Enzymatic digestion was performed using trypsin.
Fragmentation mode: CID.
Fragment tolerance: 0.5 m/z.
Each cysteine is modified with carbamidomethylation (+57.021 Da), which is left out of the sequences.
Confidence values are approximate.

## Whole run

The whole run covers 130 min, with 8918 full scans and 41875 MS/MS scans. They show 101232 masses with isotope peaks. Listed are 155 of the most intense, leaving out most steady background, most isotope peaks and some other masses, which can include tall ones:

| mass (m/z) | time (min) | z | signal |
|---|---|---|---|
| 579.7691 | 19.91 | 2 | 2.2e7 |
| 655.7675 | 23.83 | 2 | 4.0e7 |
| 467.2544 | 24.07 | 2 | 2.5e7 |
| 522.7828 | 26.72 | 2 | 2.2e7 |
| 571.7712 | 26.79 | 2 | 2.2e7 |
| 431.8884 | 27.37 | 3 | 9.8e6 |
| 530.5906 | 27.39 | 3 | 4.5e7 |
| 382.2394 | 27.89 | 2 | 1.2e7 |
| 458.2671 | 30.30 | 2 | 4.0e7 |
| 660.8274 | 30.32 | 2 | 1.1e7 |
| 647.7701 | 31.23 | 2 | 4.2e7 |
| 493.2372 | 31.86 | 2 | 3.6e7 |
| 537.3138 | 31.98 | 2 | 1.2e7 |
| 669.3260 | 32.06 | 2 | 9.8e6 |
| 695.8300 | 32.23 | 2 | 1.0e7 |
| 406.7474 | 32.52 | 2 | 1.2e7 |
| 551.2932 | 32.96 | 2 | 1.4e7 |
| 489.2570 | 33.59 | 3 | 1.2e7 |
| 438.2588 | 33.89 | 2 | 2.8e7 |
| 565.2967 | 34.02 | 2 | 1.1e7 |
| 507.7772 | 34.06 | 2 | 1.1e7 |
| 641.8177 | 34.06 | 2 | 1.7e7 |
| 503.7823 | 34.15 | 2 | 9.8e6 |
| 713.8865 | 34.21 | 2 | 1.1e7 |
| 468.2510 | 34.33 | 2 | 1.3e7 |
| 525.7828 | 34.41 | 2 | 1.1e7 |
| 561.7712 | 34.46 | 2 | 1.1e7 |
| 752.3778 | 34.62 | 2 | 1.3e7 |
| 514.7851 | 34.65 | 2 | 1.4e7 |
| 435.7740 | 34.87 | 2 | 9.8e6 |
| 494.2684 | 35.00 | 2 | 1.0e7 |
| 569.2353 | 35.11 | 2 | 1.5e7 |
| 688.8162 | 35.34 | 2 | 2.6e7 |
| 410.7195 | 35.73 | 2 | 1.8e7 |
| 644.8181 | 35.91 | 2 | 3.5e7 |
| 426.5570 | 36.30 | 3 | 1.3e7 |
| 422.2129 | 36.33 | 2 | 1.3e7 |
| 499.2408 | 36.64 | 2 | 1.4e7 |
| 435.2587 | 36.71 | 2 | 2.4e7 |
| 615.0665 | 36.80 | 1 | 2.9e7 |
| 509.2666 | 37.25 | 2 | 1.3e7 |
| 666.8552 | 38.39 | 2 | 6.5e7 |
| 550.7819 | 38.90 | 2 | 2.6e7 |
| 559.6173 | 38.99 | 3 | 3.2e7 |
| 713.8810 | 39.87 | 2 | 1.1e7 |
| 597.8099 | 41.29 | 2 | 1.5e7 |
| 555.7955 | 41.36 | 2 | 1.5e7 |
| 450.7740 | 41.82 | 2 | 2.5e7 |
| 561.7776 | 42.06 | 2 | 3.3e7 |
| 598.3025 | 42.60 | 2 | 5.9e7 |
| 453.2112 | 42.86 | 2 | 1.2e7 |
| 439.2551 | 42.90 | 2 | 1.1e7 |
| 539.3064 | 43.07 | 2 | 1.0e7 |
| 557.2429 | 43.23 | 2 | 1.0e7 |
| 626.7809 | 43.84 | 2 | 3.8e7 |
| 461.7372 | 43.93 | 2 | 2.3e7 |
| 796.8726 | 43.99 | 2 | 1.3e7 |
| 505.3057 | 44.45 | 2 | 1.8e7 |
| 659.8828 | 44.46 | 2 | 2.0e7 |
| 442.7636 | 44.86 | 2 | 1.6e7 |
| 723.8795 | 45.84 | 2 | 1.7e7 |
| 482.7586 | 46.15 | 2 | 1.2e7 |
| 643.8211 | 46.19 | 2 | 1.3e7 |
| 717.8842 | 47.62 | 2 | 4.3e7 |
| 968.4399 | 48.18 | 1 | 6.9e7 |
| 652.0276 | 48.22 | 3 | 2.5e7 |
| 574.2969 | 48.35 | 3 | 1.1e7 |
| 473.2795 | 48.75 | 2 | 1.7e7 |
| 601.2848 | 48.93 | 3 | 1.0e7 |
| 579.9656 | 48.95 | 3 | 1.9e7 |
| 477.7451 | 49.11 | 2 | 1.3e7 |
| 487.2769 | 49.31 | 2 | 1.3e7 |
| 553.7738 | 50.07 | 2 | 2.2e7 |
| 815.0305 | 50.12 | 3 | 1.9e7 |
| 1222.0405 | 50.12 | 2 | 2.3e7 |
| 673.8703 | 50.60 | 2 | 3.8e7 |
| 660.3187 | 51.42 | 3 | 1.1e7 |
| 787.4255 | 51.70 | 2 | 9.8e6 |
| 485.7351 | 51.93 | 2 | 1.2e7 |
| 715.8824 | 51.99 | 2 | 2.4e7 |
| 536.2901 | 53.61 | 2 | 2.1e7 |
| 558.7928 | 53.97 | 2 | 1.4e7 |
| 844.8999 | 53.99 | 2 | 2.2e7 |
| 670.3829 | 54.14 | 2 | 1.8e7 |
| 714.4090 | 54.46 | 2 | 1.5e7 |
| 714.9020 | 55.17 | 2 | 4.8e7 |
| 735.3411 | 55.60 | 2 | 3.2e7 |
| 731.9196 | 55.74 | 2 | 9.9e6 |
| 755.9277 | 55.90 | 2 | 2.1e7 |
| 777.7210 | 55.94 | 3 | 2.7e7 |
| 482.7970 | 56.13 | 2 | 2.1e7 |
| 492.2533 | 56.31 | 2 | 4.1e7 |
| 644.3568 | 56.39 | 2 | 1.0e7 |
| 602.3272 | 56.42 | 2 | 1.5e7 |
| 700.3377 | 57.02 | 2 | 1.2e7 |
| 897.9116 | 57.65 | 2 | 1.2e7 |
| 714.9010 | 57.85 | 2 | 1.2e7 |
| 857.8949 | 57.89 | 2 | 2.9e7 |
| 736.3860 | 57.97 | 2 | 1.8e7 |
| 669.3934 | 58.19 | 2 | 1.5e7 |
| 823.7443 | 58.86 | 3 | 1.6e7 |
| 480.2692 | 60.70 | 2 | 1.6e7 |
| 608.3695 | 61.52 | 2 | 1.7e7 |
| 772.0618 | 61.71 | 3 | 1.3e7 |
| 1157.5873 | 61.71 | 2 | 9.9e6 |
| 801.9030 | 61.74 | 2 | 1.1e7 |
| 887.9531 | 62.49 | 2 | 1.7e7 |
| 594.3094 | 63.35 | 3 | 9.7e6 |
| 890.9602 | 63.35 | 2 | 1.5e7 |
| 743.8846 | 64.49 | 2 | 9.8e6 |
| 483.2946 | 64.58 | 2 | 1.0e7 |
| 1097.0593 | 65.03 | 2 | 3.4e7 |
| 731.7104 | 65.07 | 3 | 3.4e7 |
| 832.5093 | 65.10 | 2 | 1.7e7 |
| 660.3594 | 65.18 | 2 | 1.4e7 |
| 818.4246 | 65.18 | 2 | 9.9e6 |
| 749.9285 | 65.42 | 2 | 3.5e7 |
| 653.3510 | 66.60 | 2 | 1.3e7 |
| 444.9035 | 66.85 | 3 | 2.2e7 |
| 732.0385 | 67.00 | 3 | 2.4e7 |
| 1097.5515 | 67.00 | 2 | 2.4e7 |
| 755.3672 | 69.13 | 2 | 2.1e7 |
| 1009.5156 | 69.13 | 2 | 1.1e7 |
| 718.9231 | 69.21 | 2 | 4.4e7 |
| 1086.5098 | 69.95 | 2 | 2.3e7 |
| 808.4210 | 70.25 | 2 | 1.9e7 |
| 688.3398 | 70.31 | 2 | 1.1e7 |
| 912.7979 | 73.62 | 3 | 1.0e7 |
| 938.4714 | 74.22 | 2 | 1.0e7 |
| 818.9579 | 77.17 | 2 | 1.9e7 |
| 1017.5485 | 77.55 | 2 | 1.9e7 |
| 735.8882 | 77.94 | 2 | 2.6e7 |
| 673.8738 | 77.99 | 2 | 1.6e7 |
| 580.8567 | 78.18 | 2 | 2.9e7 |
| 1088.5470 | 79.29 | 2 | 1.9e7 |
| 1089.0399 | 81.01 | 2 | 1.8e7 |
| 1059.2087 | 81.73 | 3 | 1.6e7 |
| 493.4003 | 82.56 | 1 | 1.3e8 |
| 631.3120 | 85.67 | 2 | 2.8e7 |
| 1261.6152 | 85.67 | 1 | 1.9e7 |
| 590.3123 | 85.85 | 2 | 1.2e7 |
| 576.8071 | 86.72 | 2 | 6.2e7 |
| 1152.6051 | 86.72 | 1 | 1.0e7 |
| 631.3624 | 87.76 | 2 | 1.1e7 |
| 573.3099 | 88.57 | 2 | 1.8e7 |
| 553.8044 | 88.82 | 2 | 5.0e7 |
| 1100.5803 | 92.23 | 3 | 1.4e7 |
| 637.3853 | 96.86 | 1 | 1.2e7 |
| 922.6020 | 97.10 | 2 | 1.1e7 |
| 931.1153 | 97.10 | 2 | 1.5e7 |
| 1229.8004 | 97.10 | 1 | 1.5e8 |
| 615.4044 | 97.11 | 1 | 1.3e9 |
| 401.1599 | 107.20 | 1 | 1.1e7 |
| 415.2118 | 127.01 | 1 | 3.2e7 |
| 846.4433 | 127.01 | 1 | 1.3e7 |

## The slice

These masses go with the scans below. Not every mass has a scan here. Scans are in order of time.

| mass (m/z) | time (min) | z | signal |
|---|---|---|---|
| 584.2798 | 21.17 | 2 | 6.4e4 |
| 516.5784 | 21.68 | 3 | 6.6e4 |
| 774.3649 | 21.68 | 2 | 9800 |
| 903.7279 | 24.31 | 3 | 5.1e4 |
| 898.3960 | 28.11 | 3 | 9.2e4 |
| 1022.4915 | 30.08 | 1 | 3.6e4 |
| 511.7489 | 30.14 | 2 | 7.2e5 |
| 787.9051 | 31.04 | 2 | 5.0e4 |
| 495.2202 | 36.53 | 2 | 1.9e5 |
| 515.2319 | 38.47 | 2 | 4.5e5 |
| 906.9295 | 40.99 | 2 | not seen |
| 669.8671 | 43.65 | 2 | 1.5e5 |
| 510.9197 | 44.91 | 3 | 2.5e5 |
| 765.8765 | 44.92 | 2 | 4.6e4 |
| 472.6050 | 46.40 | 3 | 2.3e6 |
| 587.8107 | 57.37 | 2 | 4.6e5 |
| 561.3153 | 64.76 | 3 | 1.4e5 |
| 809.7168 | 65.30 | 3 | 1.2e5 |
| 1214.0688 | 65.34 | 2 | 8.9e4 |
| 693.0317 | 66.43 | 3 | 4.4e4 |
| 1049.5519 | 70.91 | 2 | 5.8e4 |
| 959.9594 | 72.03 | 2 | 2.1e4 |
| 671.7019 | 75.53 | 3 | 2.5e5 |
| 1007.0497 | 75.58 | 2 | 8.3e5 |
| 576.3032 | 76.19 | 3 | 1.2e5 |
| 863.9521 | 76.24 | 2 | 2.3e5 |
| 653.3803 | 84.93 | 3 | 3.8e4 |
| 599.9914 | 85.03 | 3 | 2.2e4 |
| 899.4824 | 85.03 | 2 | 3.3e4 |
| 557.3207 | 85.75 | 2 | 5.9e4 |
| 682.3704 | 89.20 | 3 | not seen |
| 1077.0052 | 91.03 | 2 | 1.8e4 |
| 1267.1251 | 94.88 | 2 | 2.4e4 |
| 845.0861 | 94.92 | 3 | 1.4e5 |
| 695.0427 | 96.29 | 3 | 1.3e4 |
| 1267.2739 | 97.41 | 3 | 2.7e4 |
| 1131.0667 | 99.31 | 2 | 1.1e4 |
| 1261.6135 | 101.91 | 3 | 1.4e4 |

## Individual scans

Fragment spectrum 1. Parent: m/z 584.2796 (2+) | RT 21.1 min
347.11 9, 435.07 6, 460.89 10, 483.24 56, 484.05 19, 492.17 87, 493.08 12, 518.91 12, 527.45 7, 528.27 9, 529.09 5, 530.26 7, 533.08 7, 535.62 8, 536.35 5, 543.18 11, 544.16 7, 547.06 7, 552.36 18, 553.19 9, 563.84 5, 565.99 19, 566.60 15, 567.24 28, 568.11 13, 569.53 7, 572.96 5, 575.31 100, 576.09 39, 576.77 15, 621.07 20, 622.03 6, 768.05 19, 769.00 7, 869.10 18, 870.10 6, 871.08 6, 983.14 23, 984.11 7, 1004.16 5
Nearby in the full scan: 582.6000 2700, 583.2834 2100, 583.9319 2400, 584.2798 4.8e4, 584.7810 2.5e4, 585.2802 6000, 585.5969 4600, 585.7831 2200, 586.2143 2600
Matches: {"LANTM[Oxidation]CNSLK": 0.99}
Assignments:
mz,ion
347.11,y3
435.07,y7 2+
460.89,y4
483.24,y8-H2O 2+
492.17,y8 2+
527.45,y9 2+
547.06,b5
575.31,parent-H2O 2+
621.07,y5
622.03,y5 13C
768.05,y6
769.00,y6 13C
869.10,y7
870.10,y7 13C
983.14,y8
984.11,y8 13C
1004.16,b9-NH3

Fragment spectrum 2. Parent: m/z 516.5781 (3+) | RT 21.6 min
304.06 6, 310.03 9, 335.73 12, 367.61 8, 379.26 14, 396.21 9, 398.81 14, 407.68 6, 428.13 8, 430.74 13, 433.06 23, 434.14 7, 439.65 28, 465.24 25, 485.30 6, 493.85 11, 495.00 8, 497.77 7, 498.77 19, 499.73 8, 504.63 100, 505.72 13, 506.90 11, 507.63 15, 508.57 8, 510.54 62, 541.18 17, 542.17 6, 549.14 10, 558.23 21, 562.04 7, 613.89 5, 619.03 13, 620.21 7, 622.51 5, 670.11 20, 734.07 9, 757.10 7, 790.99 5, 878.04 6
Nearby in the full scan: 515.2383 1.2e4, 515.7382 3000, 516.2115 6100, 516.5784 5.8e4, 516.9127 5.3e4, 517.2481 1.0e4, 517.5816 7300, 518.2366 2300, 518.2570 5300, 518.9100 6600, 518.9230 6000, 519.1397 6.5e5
Matches: {"KAVEIESGDGEEER": 0.99}
Assignments:
mz,ion
304.06,y2
310.03,y5 2+
335.73,b6 2+
367.61,y6 2+
379.26,b7 2+
396.21,y7 2+
407.68,b8 2+
428.13,b4
433.06,y3
434.14,y3 13C
439.65,y8 2+
465.24,b9 2+
493.85,b10 2+
504.63,y9 2+
510.54,parent-H2O 3+
541.18,b5
542.17,b5 13C
549.14,b11-H2O 2+
558.23,b11 2+
562.04,y4
619.03,y5
622.51,b12 2+
670.11,b6
734.07,y6
757.10,b7
790.99,y7
878.04,y8

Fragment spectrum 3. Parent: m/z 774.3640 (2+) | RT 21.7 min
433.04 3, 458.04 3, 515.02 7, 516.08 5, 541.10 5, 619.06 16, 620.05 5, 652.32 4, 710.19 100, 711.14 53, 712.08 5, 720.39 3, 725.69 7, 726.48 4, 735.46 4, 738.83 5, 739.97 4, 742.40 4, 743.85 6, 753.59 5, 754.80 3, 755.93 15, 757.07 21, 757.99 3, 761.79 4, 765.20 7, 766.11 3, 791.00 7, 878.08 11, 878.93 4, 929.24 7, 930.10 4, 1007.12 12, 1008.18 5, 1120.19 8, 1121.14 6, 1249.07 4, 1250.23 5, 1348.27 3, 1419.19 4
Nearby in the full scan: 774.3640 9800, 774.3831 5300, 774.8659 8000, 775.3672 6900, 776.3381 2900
Same neutral mass as scan 2, at another charge and at about the same time. The peaks in common include that scan's b5, b7, y3, y5, y7 and y8.
Matches: {"KAVEIESGDGEEER": 0.99}
Assignments:
mz,ion
433.04,y3
541.10,b5
619.06,y5
620.05,y5 13C
710.19,y13 2+
757.07,b7
757.99,b7 13C
765.20,parent-H2O 2+
791.00,y7
878.08,y8
878.93,y8 13C
929.24,b9
930.10,b9 13C
1007.12,y9
1008.18,y9 13C
1120.19,y10
1121.14,y10 13C
1348.27,y12

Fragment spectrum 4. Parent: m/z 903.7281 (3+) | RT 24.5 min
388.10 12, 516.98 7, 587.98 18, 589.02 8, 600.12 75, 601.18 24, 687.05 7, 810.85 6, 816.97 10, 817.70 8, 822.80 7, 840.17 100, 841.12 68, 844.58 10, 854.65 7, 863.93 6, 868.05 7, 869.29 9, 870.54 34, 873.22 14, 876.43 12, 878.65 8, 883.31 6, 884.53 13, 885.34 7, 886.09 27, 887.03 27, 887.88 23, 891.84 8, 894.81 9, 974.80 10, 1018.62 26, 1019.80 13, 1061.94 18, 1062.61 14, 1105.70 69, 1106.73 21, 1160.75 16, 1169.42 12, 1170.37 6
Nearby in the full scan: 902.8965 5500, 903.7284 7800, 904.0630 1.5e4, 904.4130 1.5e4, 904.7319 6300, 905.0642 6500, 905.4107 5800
Matches: {"GGEQQSSSQDAAM[Oxidation]AESSGAANPEAEKR": 0.60}
Assignments:
mz,ion
817.70,y16 2+
822.80,y24 3+
844.58,y17-H2O 2+
974.80,y19 2+
1018.62,y20 2+
1061.94,y21 2+
1105.70,y22 2+
1160.75,y23-H2O 2+
1169.42,y23 2+

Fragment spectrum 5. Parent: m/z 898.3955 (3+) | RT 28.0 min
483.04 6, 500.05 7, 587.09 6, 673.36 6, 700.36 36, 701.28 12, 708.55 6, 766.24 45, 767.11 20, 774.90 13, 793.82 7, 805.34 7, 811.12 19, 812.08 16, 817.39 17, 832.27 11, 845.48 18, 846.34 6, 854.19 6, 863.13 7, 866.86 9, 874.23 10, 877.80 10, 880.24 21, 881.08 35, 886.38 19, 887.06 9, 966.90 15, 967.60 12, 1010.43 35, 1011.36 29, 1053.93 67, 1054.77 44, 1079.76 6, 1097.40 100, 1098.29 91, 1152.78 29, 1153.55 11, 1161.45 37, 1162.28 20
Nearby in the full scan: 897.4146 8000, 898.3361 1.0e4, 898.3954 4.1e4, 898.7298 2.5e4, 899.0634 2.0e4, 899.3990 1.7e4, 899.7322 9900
Matches: {"GGEQQSSSQDAAMAESSGAANPEAEKR": 0.90}
Assignments:
mz,ion
483.04,b5-NH3
500.05,b5
587.09,b6
673.36,y13 2+
817.39,b17-H2O 2+ or y24 3+
845.48,y17 2+
966.90,y19 2+
1010.43,y20 2+
1053.93,y21 2+
1097.40,y22 2+
1161.45,y23 2+

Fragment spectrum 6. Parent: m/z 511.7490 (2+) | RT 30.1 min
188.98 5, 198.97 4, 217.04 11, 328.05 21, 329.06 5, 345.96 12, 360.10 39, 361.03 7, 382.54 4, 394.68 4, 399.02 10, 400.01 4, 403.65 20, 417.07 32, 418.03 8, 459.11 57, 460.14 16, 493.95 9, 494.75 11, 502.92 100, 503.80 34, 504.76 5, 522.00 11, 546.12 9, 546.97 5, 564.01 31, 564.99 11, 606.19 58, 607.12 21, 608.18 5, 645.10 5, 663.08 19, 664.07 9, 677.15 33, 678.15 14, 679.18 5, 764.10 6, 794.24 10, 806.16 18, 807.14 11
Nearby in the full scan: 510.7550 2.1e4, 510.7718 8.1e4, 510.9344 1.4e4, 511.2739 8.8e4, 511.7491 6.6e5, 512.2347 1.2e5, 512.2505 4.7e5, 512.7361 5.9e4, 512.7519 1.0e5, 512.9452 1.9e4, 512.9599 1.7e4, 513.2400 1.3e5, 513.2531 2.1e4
Matches: {"DTEAFVNAR": 0.99}
Assignments:
mz,ion
188.98,a2
198.97,b2-H2O
217.04,b2
328.05,b3-H2O
345.96,b3
360.10,y3
361.03,y3 13C
394.68,y7-H2O 2+
399.02,b4-H2O
400.01,b4-H2O 13C
403.65,y7 2+
417.07,b4
418.03,b4 13C
459.11,y4
460.14,y4 13C
502.92,parent-H2O 2+
546.12,b5-H2O
564.01,b5
564.99,b5 13C
606.19,y5
607.12,y5 13C
645.10,b6-H2O
663.08,b6
664.07,b6 13C
677.15,y6
678.15,y6 13C
806.16,y7
807.14,y7 13C

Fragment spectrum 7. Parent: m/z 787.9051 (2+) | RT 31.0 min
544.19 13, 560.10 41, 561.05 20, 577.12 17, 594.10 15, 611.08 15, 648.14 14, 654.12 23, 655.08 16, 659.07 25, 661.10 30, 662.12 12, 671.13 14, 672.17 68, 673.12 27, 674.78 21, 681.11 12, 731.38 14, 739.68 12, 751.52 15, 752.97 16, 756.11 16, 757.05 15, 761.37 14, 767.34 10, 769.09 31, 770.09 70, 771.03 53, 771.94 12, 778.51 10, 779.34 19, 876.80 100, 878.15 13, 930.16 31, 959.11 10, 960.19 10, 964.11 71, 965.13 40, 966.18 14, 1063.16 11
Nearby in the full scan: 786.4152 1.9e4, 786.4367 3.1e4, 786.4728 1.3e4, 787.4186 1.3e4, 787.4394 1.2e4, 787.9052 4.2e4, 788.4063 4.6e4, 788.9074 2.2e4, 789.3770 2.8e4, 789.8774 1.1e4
Matches: {"ILGNNVSSETPTSAGK": 0.90}
Assignments:
mz,ion
560.10,y6
561.05,y6 13C
594.10,b6-NH3
611.08,b6
661.10,y7
662.12,y7 13C
674.78,y14 2+
681.11,b7-NH3
731.38,y15 2+
964.11,y10
965.13,y10 13C
1063.16,y11

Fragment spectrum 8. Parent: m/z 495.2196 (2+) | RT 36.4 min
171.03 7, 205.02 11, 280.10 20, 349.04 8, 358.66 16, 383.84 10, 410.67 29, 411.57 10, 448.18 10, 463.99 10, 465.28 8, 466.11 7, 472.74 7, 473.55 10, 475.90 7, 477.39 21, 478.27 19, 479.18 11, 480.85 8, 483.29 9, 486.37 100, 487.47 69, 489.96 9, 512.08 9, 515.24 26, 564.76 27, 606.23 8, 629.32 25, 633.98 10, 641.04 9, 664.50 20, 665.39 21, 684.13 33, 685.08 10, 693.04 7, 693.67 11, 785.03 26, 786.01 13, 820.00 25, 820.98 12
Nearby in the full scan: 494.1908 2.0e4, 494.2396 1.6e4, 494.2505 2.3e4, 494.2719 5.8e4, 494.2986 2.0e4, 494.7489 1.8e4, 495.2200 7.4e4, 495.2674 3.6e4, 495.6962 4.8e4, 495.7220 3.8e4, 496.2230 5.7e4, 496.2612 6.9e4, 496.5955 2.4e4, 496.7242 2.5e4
Matches: {"NPTAGAEGSW": 0.40}
Assignments:
mz,ion
205.02,y1
349.04,y3
383.84,b4
486.37,parent-H2O 2+
512.08,b6
606.23,y6
641.04,b7
785.03,b9
786.01,b9 13C

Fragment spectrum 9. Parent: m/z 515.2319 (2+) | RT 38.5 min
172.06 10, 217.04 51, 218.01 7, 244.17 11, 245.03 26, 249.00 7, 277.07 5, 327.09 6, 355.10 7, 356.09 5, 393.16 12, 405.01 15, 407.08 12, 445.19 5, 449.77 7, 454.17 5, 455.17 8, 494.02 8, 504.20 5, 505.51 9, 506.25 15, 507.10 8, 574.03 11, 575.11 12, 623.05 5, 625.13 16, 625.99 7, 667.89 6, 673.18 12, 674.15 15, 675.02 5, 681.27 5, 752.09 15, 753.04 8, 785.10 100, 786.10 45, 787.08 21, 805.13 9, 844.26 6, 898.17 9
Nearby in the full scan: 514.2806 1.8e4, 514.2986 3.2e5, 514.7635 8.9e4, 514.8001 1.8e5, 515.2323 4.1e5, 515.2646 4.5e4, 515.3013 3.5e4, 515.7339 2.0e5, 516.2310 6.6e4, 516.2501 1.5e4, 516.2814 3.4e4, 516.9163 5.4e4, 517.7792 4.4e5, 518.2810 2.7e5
Matches: {"MICMSYPK": 0.99}
Assignments:
mz,ion
217.04,a2
244.17,y2
245.03,b2
393.16,y6 2+
405.01,b3
407.08,y3
449.77,y7 2+
494.02,y4
506.25,parent-H2O 2+
623.05,b5
625.13,y5
625.99,y5 13C
785.10,y6
898.17,y7

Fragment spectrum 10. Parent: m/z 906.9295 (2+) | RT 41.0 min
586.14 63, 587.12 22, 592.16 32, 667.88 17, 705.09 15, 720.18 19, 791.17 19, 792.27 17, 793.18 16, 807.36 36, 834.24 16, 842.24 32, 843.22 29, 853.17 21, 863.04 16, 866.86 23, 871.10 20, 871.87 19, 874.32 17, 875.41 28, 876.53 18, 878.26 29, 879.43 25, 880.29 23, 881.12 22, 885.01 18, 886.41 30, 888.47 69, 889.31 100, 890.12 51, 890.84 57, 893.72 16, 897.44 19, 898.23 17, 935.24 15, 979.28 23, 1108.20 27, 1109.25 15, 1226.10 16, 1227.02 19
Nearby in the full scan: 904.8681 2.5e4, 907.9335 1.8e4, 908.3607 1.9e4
Matches: {"EVEEAFETSAQGSTSIK": 0.99}
Assignments:
mz,ion
592.16,y6
705.09,b6
720.18,y7
791.17,y8
834.24,b7
842.24,y16 2+
878.26,y9
935.24,b8
979.28,y10

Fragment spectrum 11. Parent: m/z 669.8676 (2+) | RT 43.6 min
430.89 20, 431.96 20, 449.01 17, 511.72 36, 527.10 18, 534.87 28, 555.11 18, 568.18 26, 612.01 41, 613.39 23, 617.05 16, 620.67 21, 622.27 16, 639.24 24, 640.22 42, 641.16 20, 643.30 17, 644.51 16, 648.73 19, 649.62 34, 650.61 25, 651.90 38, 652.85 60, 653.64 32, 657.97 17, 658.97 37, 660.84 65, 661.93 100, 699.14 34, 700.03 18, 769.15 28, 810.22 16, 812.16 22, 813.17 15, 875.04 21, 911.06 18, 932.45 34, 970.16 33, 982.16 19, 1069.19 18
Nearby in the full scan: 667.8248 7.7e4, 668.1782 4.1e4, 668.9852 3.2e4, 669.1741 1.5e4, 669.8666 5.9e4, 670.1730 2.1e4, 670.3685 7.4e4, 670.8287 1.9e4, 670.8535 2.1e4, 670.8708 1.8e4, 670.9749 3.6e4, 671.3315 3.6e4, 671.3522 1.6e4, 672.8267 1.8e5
Matches: {"VTGVAVLSYTNSK": 0.99}
Assignments:
mz,ion
431.96,y4-NH3
449.01,y4
527.10,b6
612.01,y5
622.27,b7-H2O
640.22,b7
641.16,b7 13C
660.84,parent-H2O 2+
699.14,y6
700.03,y6 13C
812.16,y7
911.06,y8
982.16,y9

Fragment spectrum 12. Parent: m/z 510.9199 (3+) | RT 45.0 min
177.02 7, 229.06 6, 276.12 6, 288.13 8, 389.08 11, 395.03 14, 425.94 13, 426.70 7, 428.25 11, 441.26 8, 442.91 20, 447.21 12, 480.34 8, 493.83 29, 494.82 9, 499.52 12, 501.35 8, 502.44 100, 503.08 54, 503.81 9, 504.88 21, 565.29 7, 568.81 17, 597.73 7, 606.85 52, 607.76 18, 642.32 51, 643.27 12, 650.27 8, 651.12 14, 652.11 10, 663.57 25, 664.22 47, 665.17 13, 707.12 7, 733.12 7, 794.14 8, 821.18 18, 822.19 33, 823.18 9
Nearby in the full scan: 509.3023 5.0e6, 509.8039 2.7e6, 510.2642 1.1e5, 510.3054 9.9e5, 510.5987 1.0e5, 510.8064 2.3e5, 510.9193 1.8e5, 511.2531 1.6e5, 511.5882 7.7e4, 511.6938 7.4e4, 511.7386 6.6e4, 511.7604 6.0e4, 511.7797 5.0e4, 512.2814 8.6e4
Matches: {"GFNPQHVADGLYGR": 0.99}
Assignments:
mz,ion
177.02,a2
395.03,y3
425.94,y8 2+
504.88,parent-H2O 3+
565.29,y5
568.81,b11 2+
597.73,y11-H2O 2+
606.85,y11 2+
650.27,b12 2+
664.22,y12 2+

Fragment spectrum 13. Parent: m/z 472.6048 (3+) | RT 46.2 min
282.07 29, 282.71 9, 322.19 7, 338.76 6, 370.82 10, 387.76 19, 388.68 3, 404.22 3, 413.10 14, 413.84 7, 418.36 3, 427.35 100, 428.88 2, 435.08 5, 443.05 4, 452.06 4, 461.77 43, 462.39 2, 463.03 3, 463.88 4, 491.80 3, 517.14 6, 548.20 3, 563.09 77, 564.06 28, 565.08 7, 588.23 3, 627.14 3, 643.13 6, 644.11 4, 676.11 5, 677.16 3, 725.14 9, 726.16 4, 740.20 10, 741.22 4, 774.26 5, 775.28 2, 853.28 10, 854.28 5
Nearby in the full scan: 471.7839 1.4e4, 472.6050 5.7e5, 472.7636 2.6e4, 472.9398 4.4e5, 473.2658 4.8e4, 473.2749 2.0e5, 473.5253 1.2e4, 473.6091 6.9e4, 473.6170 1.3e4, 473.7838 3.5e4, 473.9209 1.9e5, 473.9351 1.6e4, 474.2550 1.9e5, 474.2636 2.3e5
Matches: {"KAALDQLLPYQR": 0.30, "NITPSQVIKLM[Oxidation]R": 0.20}
Assignments (top candidate):
mz,ion
282.07,y4 2+
370.82,b7 2+
427.35,b8 2+
563.09,y4
564.06,y4 13C
627.14,b6
676.11,y5
677.16,y5 13C
740.20,b7
741.22,b7 13C
853.28,b8
854.28,b8 13C

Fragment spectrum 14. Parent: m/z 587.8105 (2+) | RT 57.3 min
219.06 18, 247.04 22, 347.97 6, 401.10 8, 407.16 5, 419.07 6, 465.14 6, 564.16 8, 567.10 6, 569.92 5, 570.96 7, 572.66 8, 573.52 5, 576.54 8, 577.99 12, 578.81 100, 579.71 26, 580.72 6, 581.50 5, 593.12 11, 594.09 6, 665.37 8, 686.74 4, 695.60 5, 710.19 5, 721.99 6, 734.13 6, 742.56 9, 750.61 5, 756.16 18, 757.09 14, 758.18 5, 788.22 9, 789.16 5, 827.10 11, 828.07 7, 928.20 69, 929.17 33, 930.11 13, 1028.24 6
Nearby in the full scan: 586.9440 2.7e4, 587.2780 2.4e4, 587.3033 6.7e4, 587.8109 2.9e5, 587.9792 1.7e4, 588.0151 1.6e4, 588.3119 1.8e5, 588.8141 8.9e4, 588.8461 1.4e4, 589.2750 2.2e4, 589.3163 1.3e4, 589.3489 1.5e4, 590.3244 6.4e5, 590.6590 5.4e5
Matches: {"FVTAYGEFLK": 0.99}
Assignments:
mz,ion
219.06,a2
247.04,b2
347.97,b3
401.10,b4-H2O
407.16,y3
419.07,b4
564.16,b5-H2O
578.81,parent-H2O 2+
593.12,y5
756.16,y6
827.10,y7
828.07,y7 13C
928.20,y8
929.17,y8 13C
1028.24,b9

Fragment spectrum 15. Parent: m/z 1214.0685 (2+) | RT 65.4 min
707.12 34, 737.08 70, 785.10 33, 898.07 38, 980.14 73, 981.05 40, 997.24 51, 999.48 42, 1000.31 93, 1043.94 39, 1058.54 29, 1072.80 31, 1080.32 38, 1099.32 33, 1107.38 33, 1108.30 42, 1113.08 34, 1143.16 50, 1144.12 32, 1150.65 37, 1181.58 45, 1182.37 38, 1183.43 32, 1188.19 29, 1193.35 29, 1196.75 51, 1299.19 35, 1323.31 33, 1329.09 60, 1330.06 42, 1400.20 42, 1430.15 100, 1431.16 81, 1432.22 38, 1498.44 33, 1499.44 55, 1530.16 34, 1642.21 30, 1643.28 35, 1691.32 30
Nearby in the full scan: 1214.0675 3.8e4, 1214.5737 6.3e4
Matches: {"IVESPCVLVTGEYGWTANM[Oxidation]ER": 0.99}
Assignments:
mz,ion
737.08,y6
785.10,b7
898.07,b8
980.14,y8
981.05,y8 13C
997.24,b9
1143.16,y9
1144.12,y9 13C
1329.09,y11
1330.06,y11 13C
1430.15,y12
1431.16,y12 13C

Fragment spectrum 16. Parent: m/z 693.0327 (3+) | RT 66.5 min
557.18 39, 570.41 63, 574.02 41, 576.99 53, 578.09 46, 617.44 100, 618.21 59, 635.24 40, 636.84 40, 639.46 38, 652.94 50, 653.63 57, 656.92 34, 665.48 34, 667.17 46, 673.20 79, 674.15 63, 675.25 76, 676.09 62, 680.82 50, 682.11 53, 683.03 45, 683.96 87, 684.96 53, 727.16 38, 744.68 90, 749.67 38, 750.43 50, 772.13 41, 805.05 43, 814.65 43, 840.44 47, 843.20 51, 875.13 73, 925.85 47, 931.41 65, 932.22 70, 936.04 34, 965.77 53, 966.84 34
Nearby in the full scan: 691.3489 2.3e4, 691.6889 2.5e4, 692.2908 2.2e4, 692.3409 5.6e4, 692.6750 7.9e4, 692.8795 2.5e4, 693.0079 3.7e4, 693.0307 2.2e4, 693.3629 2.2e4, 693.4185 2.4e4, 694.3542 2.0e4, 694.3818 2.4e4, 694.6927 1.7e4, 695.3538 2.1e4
Matches: {"AVLNPM[Oxidation]AAM[Oxidation]FGGIVGQEVLK": 0.90}
Assignments:
mz,ion
574.02,y11 2+
653.63,b13 2+
673.20,y6
840.44,y16 2+
931.41,b9

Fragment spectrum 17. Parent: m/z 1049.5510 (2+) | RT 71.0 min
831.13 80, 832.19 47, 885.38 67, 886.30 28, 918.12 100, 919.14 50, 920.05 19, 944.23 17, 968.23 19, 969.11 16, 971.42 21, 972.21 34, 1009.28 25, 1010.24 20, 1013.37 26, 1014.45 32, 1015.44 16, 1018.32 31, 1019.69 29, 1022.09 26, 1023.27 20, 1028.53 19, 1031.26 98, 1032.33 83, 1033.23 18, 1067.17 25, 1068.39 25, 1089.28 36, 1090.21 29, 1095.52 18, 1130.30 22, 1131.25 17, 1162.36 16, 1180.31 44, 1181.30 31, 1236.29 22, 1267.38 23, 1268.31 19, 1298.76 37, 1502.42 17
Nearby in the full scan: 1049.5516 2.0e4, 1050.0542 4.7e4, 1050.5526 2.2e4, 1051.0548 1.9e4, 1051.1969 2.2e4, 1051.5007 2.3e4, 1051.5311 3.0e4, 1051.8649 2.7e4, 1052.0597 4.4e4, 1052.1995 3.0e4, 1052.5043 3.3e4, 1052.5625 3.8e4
Matches: {"SGALPVAGSDLVLSPAQWSSR": 0.90}
Assignments:
mz,ion
831.13,y7
832.19,y7 13C
885.38,y17 2+
918.12,y8
919.14,y8 13C
968.23,b11
1031.26,y9
1067.17,b12
1130.30,y10
1131.25,y10 13C
1162.36,b13-H2O
1180.31,b13
1181.30,b13 13C
1267.38,b14
1268.31,b14 13C
1502.42,y14

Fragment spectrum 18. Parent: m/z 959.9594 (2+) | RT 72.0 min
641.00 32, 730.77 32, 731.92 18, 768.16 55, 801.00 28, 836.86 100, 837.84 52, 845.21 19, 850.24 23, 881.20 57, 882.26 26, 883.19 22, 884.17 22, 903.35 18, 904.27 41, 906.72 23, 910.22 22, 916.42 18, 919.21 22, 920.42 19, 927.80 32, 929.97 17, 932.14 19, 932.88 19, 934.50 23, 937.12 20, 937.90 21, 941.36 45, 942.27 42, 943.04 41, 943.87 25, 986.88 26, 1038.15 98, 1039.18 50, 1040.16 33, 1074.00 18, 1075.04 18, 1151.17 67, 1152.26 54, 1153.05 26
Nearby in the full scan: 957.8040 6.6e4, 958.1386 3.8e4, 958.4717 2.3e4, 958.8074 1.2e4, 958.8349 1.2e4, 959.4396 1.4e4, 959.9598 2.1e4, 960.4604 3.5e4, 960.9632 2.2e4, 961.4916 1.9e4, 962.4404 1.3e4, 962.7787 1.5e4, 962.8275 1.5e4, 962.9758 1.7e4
Matches: {"DMPDPLVLPGCM[Oxidation]PLYGK": 0.90}
Assignments:
mz,ion
730.77,y13 2+
768.16,b7
836.86,y15 2+
881.20,b8
882.26,b8 13C
884.17,y7
941.36,y8
1038.15,y9
1039.18,y9 13C
1151.17,y10
1152.26,y10 13C

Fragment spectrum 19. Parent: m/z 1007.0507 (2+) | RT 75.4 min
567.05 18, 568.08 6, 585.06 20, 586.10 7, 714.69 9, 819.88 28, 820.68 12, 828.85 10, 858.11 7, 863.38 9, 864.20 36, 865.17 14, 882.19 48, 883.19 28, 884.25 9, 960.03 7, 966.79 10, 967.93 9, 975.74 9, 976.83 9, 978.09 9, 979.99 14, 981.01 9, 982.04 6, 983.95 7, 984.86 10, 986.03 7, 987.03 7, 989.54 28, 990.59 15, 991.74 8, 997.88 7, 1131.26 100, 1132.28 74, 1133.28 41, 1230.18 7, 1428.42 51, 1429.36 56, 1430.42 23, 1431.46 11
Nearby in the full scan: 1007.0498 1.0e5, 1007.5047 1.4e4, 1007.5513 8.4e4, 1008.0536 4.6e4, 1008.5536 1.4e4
Matches: {"ATDSPLPTVPGYDVAGLVIK": 0.90}
Assignments:
mz,ion
567.05,b6-H2O
568.08,b6-H2O 13C
585.06,b6
586.10,b6 13C
714.69,y14 2+
819.88,y16 2+
863.38,y17 2+
864.20,b9-H2O
865.17,b9-H2O 13C
882.19,b9
883.19,b9 13C
997.88,parent-H2O 2+
1131.26,y11
1132.28,y11 13C
1428.42,y14

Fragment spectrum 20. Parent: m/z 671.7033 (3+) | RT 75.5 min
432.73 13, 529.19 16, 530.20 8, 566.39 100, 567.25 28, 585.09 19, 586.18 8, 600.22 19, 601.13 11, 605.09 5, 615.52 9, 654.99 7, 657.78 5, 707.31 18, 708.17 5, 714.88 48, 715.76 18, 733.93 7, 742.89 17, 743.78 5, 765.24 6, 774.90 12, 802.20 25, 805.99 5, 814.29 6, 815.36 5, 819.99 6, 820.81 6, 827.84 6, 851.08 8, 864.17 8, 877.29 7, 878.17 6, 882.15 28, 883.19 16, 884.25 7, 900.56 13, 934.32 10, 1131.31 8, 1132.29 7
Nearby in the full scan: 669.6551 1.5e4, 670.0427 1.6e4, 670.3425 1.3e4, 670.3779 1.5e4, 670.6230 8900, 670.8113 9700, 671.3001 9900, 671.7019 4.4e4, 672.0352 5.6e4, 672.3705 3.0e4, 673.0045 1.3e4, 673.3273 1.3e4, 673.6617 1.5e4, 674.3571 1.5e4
The same neutral mass as scan 19, at another charge and at about the same time. Shared peaks include scan 19's b6, b9, y14 2+ and y16 2+.
Matches: {"ATDSPLPTVPGYDVAGLVIK": 0.90}
Assignments:
mz,ion
529.19,y5
566.39,y11 2+
585.09,b6
586.18,b6 13C
600.22,y6
615.52,y12 2+
707.31,b14 2+
714.88,y14 2+
742.89,b15 2+
765.24,b8-H2O
814.29,y8
819.99,y16 2+
827.84,b17 2+
877.29,b18 2+
882.15,b9
883.19,b9 13C
934.32,b19 2+

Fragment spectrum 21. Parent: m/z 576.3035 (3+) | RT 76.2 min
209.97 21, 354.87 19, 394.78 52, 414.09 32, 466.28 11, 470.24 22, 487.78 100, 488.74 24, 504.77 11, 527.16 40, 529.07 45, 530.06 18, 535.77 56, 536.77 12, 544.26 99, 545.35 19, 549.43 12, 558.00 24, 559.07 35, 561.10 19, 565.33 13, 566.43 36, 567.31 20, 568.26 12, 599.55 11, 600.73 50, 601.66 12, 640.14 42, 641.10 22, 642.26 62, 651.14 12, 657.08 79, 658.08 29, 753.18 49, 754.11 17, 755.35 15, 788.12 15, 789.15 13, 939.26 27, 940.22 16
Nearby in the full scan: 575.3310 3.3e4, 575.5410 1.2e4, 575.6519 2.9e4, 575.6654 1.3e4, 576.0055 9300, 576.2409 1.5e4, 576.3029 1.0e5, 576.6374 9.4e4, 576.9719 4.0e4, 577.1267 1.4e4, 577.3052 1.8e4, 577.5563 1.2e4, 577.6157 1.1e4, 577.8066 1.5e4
Matches: {"LENAVLLWMQDPAAR": 0.99}
Assignments:
mz,ion
394.78,y7 2+
414.09,y4
470.24,b8 2+
487.78,y8 2+
527.16,b5
529.07,y5
530.06,y5 13C
535.77,b9 2+
544.26,y9 2+
599.55,b10 2+
600.73,y10 2+
640.14,b6
641.10,b6 13C
657.08,y6
658.08,y6 13C
753.18,b7
754.11,b7 13C
788.12,y7
939.26,b8
940.22,b8 13C

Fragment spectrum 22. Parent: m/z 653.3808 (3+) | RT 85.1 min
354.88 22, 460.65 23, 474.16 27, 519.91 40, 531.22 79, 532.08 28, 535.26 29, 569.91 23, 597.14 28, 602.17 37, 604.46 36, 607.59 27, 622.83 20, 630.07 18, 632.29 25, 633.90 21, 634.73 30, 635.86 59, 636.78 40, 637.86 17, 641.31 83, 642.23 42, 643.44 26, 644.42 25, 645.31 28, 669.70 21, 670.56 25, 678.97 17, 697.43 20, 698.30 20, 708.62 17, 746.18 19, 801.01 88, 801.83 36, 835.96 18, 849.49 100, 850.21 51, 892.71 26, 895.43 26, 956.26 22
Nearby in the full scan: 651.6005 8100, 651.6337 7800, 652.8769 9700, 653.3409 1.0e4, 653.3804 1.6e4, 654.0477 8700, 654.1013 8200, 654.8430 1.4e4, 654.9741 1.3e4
Matches: no peptide assigned

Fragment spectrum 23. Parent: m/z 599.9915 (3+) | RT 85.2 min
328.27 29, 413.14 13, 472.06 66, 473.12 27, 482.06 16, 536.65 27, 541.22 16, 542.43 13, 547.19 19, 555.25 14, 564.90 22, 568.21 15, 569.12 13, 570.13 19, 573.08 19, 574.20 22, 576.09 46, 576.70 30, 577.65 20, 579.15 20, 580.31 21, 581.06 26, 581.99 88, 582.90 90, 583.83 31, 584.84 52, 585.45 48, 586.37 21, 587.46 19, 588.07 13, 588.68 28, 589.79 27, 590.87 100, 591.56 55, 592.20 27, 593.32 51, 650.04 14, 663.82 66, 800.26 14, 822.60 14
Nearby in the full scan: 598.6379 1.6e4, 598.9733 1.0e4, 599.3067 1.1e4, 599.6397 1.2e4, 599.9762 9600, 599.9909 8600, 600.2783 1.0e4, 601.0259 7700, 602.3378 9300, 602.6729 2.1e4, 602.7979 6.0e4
Matches: {"ADLLSIIEEDNIPSLR": 0.90}
Assignments:
mz,ion
413.14,b4
472.06,y4 or y8 2+
536.65,y9 2+
585.45,y5
586.37,y5 13C
593.32,y10 2+
650.04,y11 2+
663.82,b12 2+

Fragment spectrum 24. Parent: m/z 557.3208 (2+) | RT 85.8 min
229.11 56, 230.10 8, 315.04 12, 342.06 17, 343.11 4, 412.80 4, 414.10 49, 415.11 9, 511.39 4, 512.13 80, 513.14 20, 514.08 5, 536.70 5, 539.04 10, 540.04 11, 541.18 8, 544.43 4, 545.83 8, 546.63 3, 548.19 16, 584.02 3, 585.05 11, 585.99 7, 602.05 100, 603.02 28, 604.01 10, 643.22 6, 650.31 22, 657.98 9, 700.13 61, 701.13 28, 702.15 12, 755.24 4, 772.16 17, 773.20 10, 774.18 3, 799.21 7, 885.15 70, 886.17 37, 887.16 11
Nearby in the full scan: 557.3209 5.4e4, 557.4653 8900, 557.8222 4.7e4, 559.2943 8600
Matches: {"SNLVGMGIIPL": 0.70, "SNLVGMGLIPL": 0.25}
Assignments (top candidate):
mz,ion
229.11,y2
315.04,b3
342.06,y3
414.10,b4
415.11,b4 13C
512.13,y5
513.14,y5 13C
548.19,parent-H2O 2+
584.02,b6-H2O
585.05,b6-NH3
602.05,b6
603.02,b6 13C
643.22,y6
700.13,y7
701.13,y7 13C
755.24,b8-NH3
772.16,b8
773.20,b8 13C
799.21,y8
885.15,b9
886.17,b9 13C

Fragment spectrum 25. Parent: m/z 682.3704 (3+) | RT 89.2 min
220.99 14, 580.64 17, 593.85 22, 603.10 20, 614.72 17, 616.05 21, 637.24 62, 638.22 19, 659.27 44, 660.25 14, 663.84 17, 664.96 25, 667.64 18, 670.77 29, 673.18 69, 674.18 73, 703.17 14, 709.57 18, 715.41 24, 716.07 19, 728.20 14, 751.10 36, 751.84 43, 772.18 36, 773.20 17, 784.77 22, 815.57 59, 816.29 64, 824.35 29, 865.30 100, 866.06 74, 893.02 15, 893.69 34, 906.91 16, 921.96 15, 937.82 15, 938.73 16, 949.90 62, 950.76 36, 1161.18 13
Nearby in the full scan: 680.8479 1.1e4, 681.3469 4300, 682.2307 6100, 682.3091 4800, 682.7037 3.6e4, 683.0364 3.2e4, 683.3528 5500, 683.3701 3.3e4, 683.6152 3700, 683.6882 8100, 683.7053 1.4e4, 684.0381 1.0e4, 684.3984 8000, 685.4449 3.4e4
Compared with scan 16, this peptide measures about 31.99 Da lighter. The peaks in common include scan 16's y6. Moved by the same mass, divided by the ion's charge: scan 16's b13 2+ to 637.24, y16 2+ to 824.35.
Matches: {"AVLNPMAAMFGGIVGQEVLK": 0.90}
Assignments:
mz,ion
580.64,b12 2+
616.05,y5
637.24,b13 2+
673.18,y6
715.41,b15 2+
751.10,b8-NH3
772.18,y7
773.20,y7 13C
824.35,y16 2+
893.69,b18 2+
937.82,y18 2+
949.90,b19 2+

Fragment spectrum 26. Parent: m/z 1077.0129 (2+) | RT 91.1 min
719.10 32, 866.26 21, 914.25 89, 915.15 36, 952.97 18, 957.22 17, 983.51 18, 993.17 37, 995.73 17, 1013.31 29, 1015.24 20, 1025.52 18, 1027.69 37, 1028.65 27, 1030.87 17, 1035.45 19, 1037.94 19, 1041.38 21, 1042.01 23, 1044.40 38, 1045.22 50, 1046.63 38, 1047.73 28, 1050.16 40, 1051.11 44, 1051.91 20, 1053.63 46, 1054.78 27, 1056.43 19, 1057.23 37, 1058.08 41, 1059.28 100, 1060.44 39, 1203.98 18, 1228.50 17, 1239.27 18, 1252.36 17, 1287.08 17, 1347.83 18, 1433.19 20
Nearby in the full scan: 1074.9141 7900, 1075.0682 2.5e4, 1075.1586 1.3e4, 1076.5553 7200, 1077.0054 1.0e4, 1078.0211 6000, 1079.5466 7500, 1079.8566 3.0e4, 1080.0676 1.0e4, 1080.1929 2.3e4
Matches: unknown

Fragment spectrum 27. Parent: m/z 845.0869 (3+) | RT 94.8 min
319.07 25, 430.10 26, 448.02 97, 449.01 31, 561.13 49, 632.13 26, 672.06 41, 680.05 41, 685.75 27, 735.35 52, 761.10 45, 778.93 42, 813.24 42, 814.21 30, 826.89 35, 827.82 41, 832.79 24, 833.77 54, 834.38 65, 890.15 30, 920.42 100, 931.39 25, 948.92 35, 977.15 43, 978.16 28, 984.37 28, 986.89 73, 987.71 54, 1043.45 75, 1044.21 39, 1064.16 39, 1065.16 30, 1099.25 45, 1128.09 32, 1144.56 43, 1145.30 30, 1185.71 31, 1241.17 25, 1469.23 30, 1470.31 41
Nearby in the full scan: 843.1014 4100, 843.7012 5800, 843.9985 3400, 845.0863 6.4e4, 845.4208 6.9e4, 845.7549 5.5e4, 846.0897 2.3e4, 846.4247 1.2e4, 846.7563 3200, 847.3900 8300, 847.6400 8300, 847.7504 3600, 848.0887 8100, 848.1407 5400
Matches: {"NLDETVLDEVIEVSSEEAIETAK": 0.99}
Assignments:
mz,ion
319.07,y3
430.10,y4-H2O
448.02,y4
449.01,y4 13C
561.13,y5
632.13,y6
672.06,b6
685.75,b12 2+
735.35,b13 2+
761.10,y7
778.93,b14 2+
813.24,b15-H2O 2+
890.15,y8
931.39,y17 2+
977.15,y9
978.16,y9 13C
986.89,b18 2+
1043.45,b19 2+
1064.16,y10
1065.16,y10 13C
1128.09,b10
1241.17,b11

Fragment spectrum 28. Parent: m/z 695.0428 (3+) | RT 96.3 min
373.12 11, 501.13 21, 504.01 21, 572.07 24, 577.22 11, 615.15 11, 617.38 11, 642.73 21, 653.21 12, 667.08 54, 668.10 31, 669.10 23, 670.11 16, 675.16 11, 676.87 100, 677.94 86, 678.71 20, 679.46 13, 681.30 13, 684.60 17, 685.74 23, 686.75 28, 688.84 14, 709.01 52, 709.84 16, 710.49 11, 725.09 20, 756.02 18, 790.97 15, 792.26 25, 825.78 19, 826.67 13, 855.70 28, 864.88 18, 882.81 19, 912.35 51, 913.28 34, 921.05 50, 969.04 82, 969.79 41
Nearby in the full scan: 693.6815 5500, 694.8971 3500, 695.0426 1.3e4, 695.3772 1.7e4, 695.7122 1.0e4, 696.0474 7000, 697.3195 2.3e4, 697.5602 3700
Matches: {"VGYIAYPSEVDGFLAQLLK": 0.90}
Assignments:
mz,ion
373.12,y3
501.13,y4
504.01,b5
572.07,y5
667.08,b6
668.10,b6 13C
688.84,parent-H2O 3+
709.01,y13 2+
756.02,b14 2+
825.78,y15 2+
855.70,b16 2+
882.81,y16 2+
912.35,b17 2+
969.04,b18 2+

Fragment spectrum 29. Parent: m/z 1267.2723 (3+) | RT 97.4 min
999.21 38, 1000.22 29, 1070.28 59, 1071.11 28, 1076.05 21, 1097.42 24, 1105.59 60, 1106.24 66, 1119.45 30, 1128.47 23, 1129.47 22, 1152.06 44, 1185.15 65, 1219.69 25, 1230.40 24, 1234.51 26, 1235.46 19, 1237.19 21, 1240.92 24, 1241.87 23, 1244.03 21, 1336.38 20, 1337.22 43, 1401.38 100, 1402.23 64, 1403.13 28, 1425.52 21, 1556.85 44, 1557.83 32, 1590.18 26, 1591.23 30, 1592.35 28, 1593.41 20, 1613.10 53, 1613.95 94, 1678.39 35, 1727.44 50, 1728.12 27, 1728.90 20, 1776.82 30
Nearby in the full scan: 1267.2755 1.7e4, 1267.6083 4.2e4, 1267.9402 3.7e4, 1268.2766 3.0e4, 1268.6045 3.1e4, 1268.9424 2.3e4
Matches: {"DLPN[Deamidated]GGLANVAATVM[Oxidation]NLHGFEAPSDYEPTLIEVVDN": 0.30, "DLPNGGLANVAATVM[Oxidation]N[Deamidated]LHGFEAPSDYEPTLIEVVDN": 0.10, "DLPNGGLAN[Deamidated]VAATVM[Oxidation]NLHGFEAPSDYEPTLIEVVDN": 0.05}
Assignments (top candidate):
mz,ion
1070.28,b21 2+
1105.59,b22 2+
1128.47,y10
1401.38,b27 2+
1556.85,b30 2+
1613.10,b31 2+
1727.44,b33 2+
1776.82,b34 2+

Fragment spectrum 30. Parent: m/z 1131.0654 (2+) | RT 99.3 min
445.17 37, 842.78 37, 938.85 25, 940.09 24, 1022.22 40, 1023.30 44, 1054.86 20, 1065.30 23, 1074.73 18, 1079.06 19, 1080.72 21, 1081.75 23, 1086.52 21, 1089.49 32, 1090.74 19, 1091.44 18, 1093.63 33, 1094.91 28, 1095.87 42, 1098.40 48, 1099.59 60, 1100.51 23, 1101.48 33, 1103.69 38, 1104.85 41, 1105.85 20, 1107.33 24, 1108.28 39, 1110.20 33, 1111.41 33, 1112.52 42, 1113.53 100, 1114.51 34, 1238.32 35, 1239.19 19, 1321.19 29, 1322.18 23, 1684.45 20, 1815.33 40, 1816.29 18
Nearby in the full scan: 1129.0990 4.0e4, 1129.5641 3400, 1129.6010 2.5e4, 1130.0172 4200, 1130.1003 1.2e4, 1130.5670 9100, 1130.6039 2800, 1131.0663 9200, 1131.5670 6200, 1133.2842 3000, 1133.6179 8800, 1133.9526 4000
Matches: no reliable match

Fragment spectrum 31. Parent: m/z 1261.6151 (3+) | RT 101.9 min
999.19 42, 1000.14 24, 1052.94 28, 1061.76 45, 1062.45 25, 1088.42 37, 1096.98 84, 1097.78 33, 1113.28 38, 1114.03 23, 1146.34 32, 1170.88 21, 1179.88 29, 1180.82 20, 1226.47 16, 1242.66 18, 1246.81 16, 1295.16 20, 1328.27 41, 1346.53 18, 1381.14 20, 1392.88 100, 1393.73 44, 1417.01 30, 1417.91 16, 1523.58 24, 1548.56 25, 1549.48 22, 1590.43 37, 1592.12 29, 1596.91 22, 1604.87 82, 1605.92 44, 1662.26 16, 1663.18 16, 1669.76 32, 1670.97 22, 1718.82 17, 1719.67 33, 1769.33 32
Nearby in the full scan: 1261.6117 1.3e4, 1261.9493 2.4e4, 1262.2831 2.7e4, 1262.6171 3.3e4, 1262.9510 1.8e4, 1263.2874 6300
Matches: {"DLPNGGLANVAATVMNLHGFEAPSDYEPTLIEVVDN": 0.90}
Assignments:
mz,ion
1061.76,b21 2+
1096.98,b22 2+
1114.03,y20-H2O 2+
1179.88,y21 2+ or b24-H2O 2+
1246.81,b25 2+
1295.16,y23 2+
1328.27,b26 2+
1381.14,y25 2+
1392.88,b27 2+
1417.01,y26 2+
1523.58,y28 2+
1548.56,b30 2+
1604.87,b31 2+
1669.76,b32 2+
1718.82,b33 2+

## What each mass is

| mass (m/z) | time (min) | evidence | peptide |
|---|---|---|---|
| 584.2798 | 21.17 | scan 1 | LANTM[Oxidation]CNSLK |
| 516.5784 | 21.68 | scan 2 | KAVEIESGDGEEER |
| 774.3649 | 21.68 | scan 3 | KAVEIESGDGEEER |
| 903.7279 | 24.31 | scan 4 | GGEQQSSSQDAAM[Oxidation]AESSGAANPEAEKR (uncertain) |
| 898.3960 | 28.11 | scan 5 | GGEQQSSSQDAAMAESSGAANPEAEKR |
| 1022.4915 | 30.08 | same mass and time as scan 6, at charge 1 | DTEAFVNAR |
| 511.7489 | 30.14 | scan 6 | DTEAFVNAR |
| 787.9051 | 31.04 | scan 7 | ILGNNVSSETPTSAGK |
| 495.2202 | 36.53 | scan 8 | NPTAGAEGSW (only a guess) |
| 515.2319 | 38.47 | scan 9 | MICMSYPK |
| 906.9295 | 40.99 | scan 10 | EVEEAFETSAQGSTSIK |
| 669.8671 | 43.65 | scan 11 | VTGVAVLSYTNSK |
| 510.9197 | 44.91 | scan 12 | GFNPQHVADGLYGR |
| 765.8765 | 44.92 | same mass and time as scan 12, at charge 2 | GFNPQHVADGLYGR |
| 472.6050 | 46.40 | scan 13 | KAALDQLLPYQR (only a guess) |
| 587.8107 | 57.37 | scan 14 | FVTAYGEFLK |
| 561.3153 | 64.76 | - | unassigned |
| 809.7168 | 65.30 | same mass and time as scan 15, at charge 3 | IVESPCVLVTGEYGWTANM[Oxidation]ER |
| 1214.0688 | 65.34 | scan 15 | IVESPCVLVTGEYGWTANM[Oxidation]ER |
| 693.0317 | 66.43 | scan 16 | AVLNPM[Oxidation]AAM[Oxidation]FGGIVGQEVLK |
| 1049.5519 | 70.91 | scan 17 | SGALPVAGSDLVLSPAQWSSR |
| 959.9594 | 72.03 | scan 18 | DMPDPLVLPGCM[Oxidation]PLYGK |
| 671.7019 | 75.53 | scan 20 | ATDSPLPTVPGYDVAGLVIK |
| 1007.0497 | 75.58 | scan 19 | ATDSPLPTVPGYDVAGLVIK |
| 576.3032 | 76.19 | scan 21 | LENAVLLWMQDPAAR |
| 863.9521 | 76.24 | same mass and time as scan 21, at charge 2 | LENAVLLWMQDPAAR |
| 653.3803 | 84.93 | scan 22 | unassigned |
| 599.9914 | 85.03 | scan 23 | ADLLSIIEEDNIPSLR |
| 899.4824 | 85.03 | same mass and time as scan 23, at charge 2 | ADLLSIIEEDNIPSLR |
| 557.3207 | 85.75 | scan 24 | SNLVGMGIIPL (I or L uncertain) |
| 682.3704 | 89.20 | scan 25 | AVLNPMAAMFGGIVGQEVLK |
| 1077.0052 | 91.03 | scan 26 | unassigned |
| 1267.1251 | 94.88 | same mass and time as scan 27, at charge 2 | NLDETVLDEVIEVSSEEAIETAK |
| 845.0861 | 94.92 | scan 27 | NLDETVLDEVIEVSSEEAIETAK |
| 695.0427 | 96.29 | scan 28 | VGYIAYPSEVDGFLAQLLK |
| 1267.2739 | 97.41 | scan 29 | DLPN[Deamidated]GGLANVAATVM[Oxidation]NLHGFEAPSDYEPTLIEVVDN (only a guess) |
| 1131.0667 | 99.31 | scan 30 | unassigned |
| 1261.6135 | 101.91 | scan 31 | DLPNGGLANVAATVMNLHGFEAPSDYEPTLIEVVDN |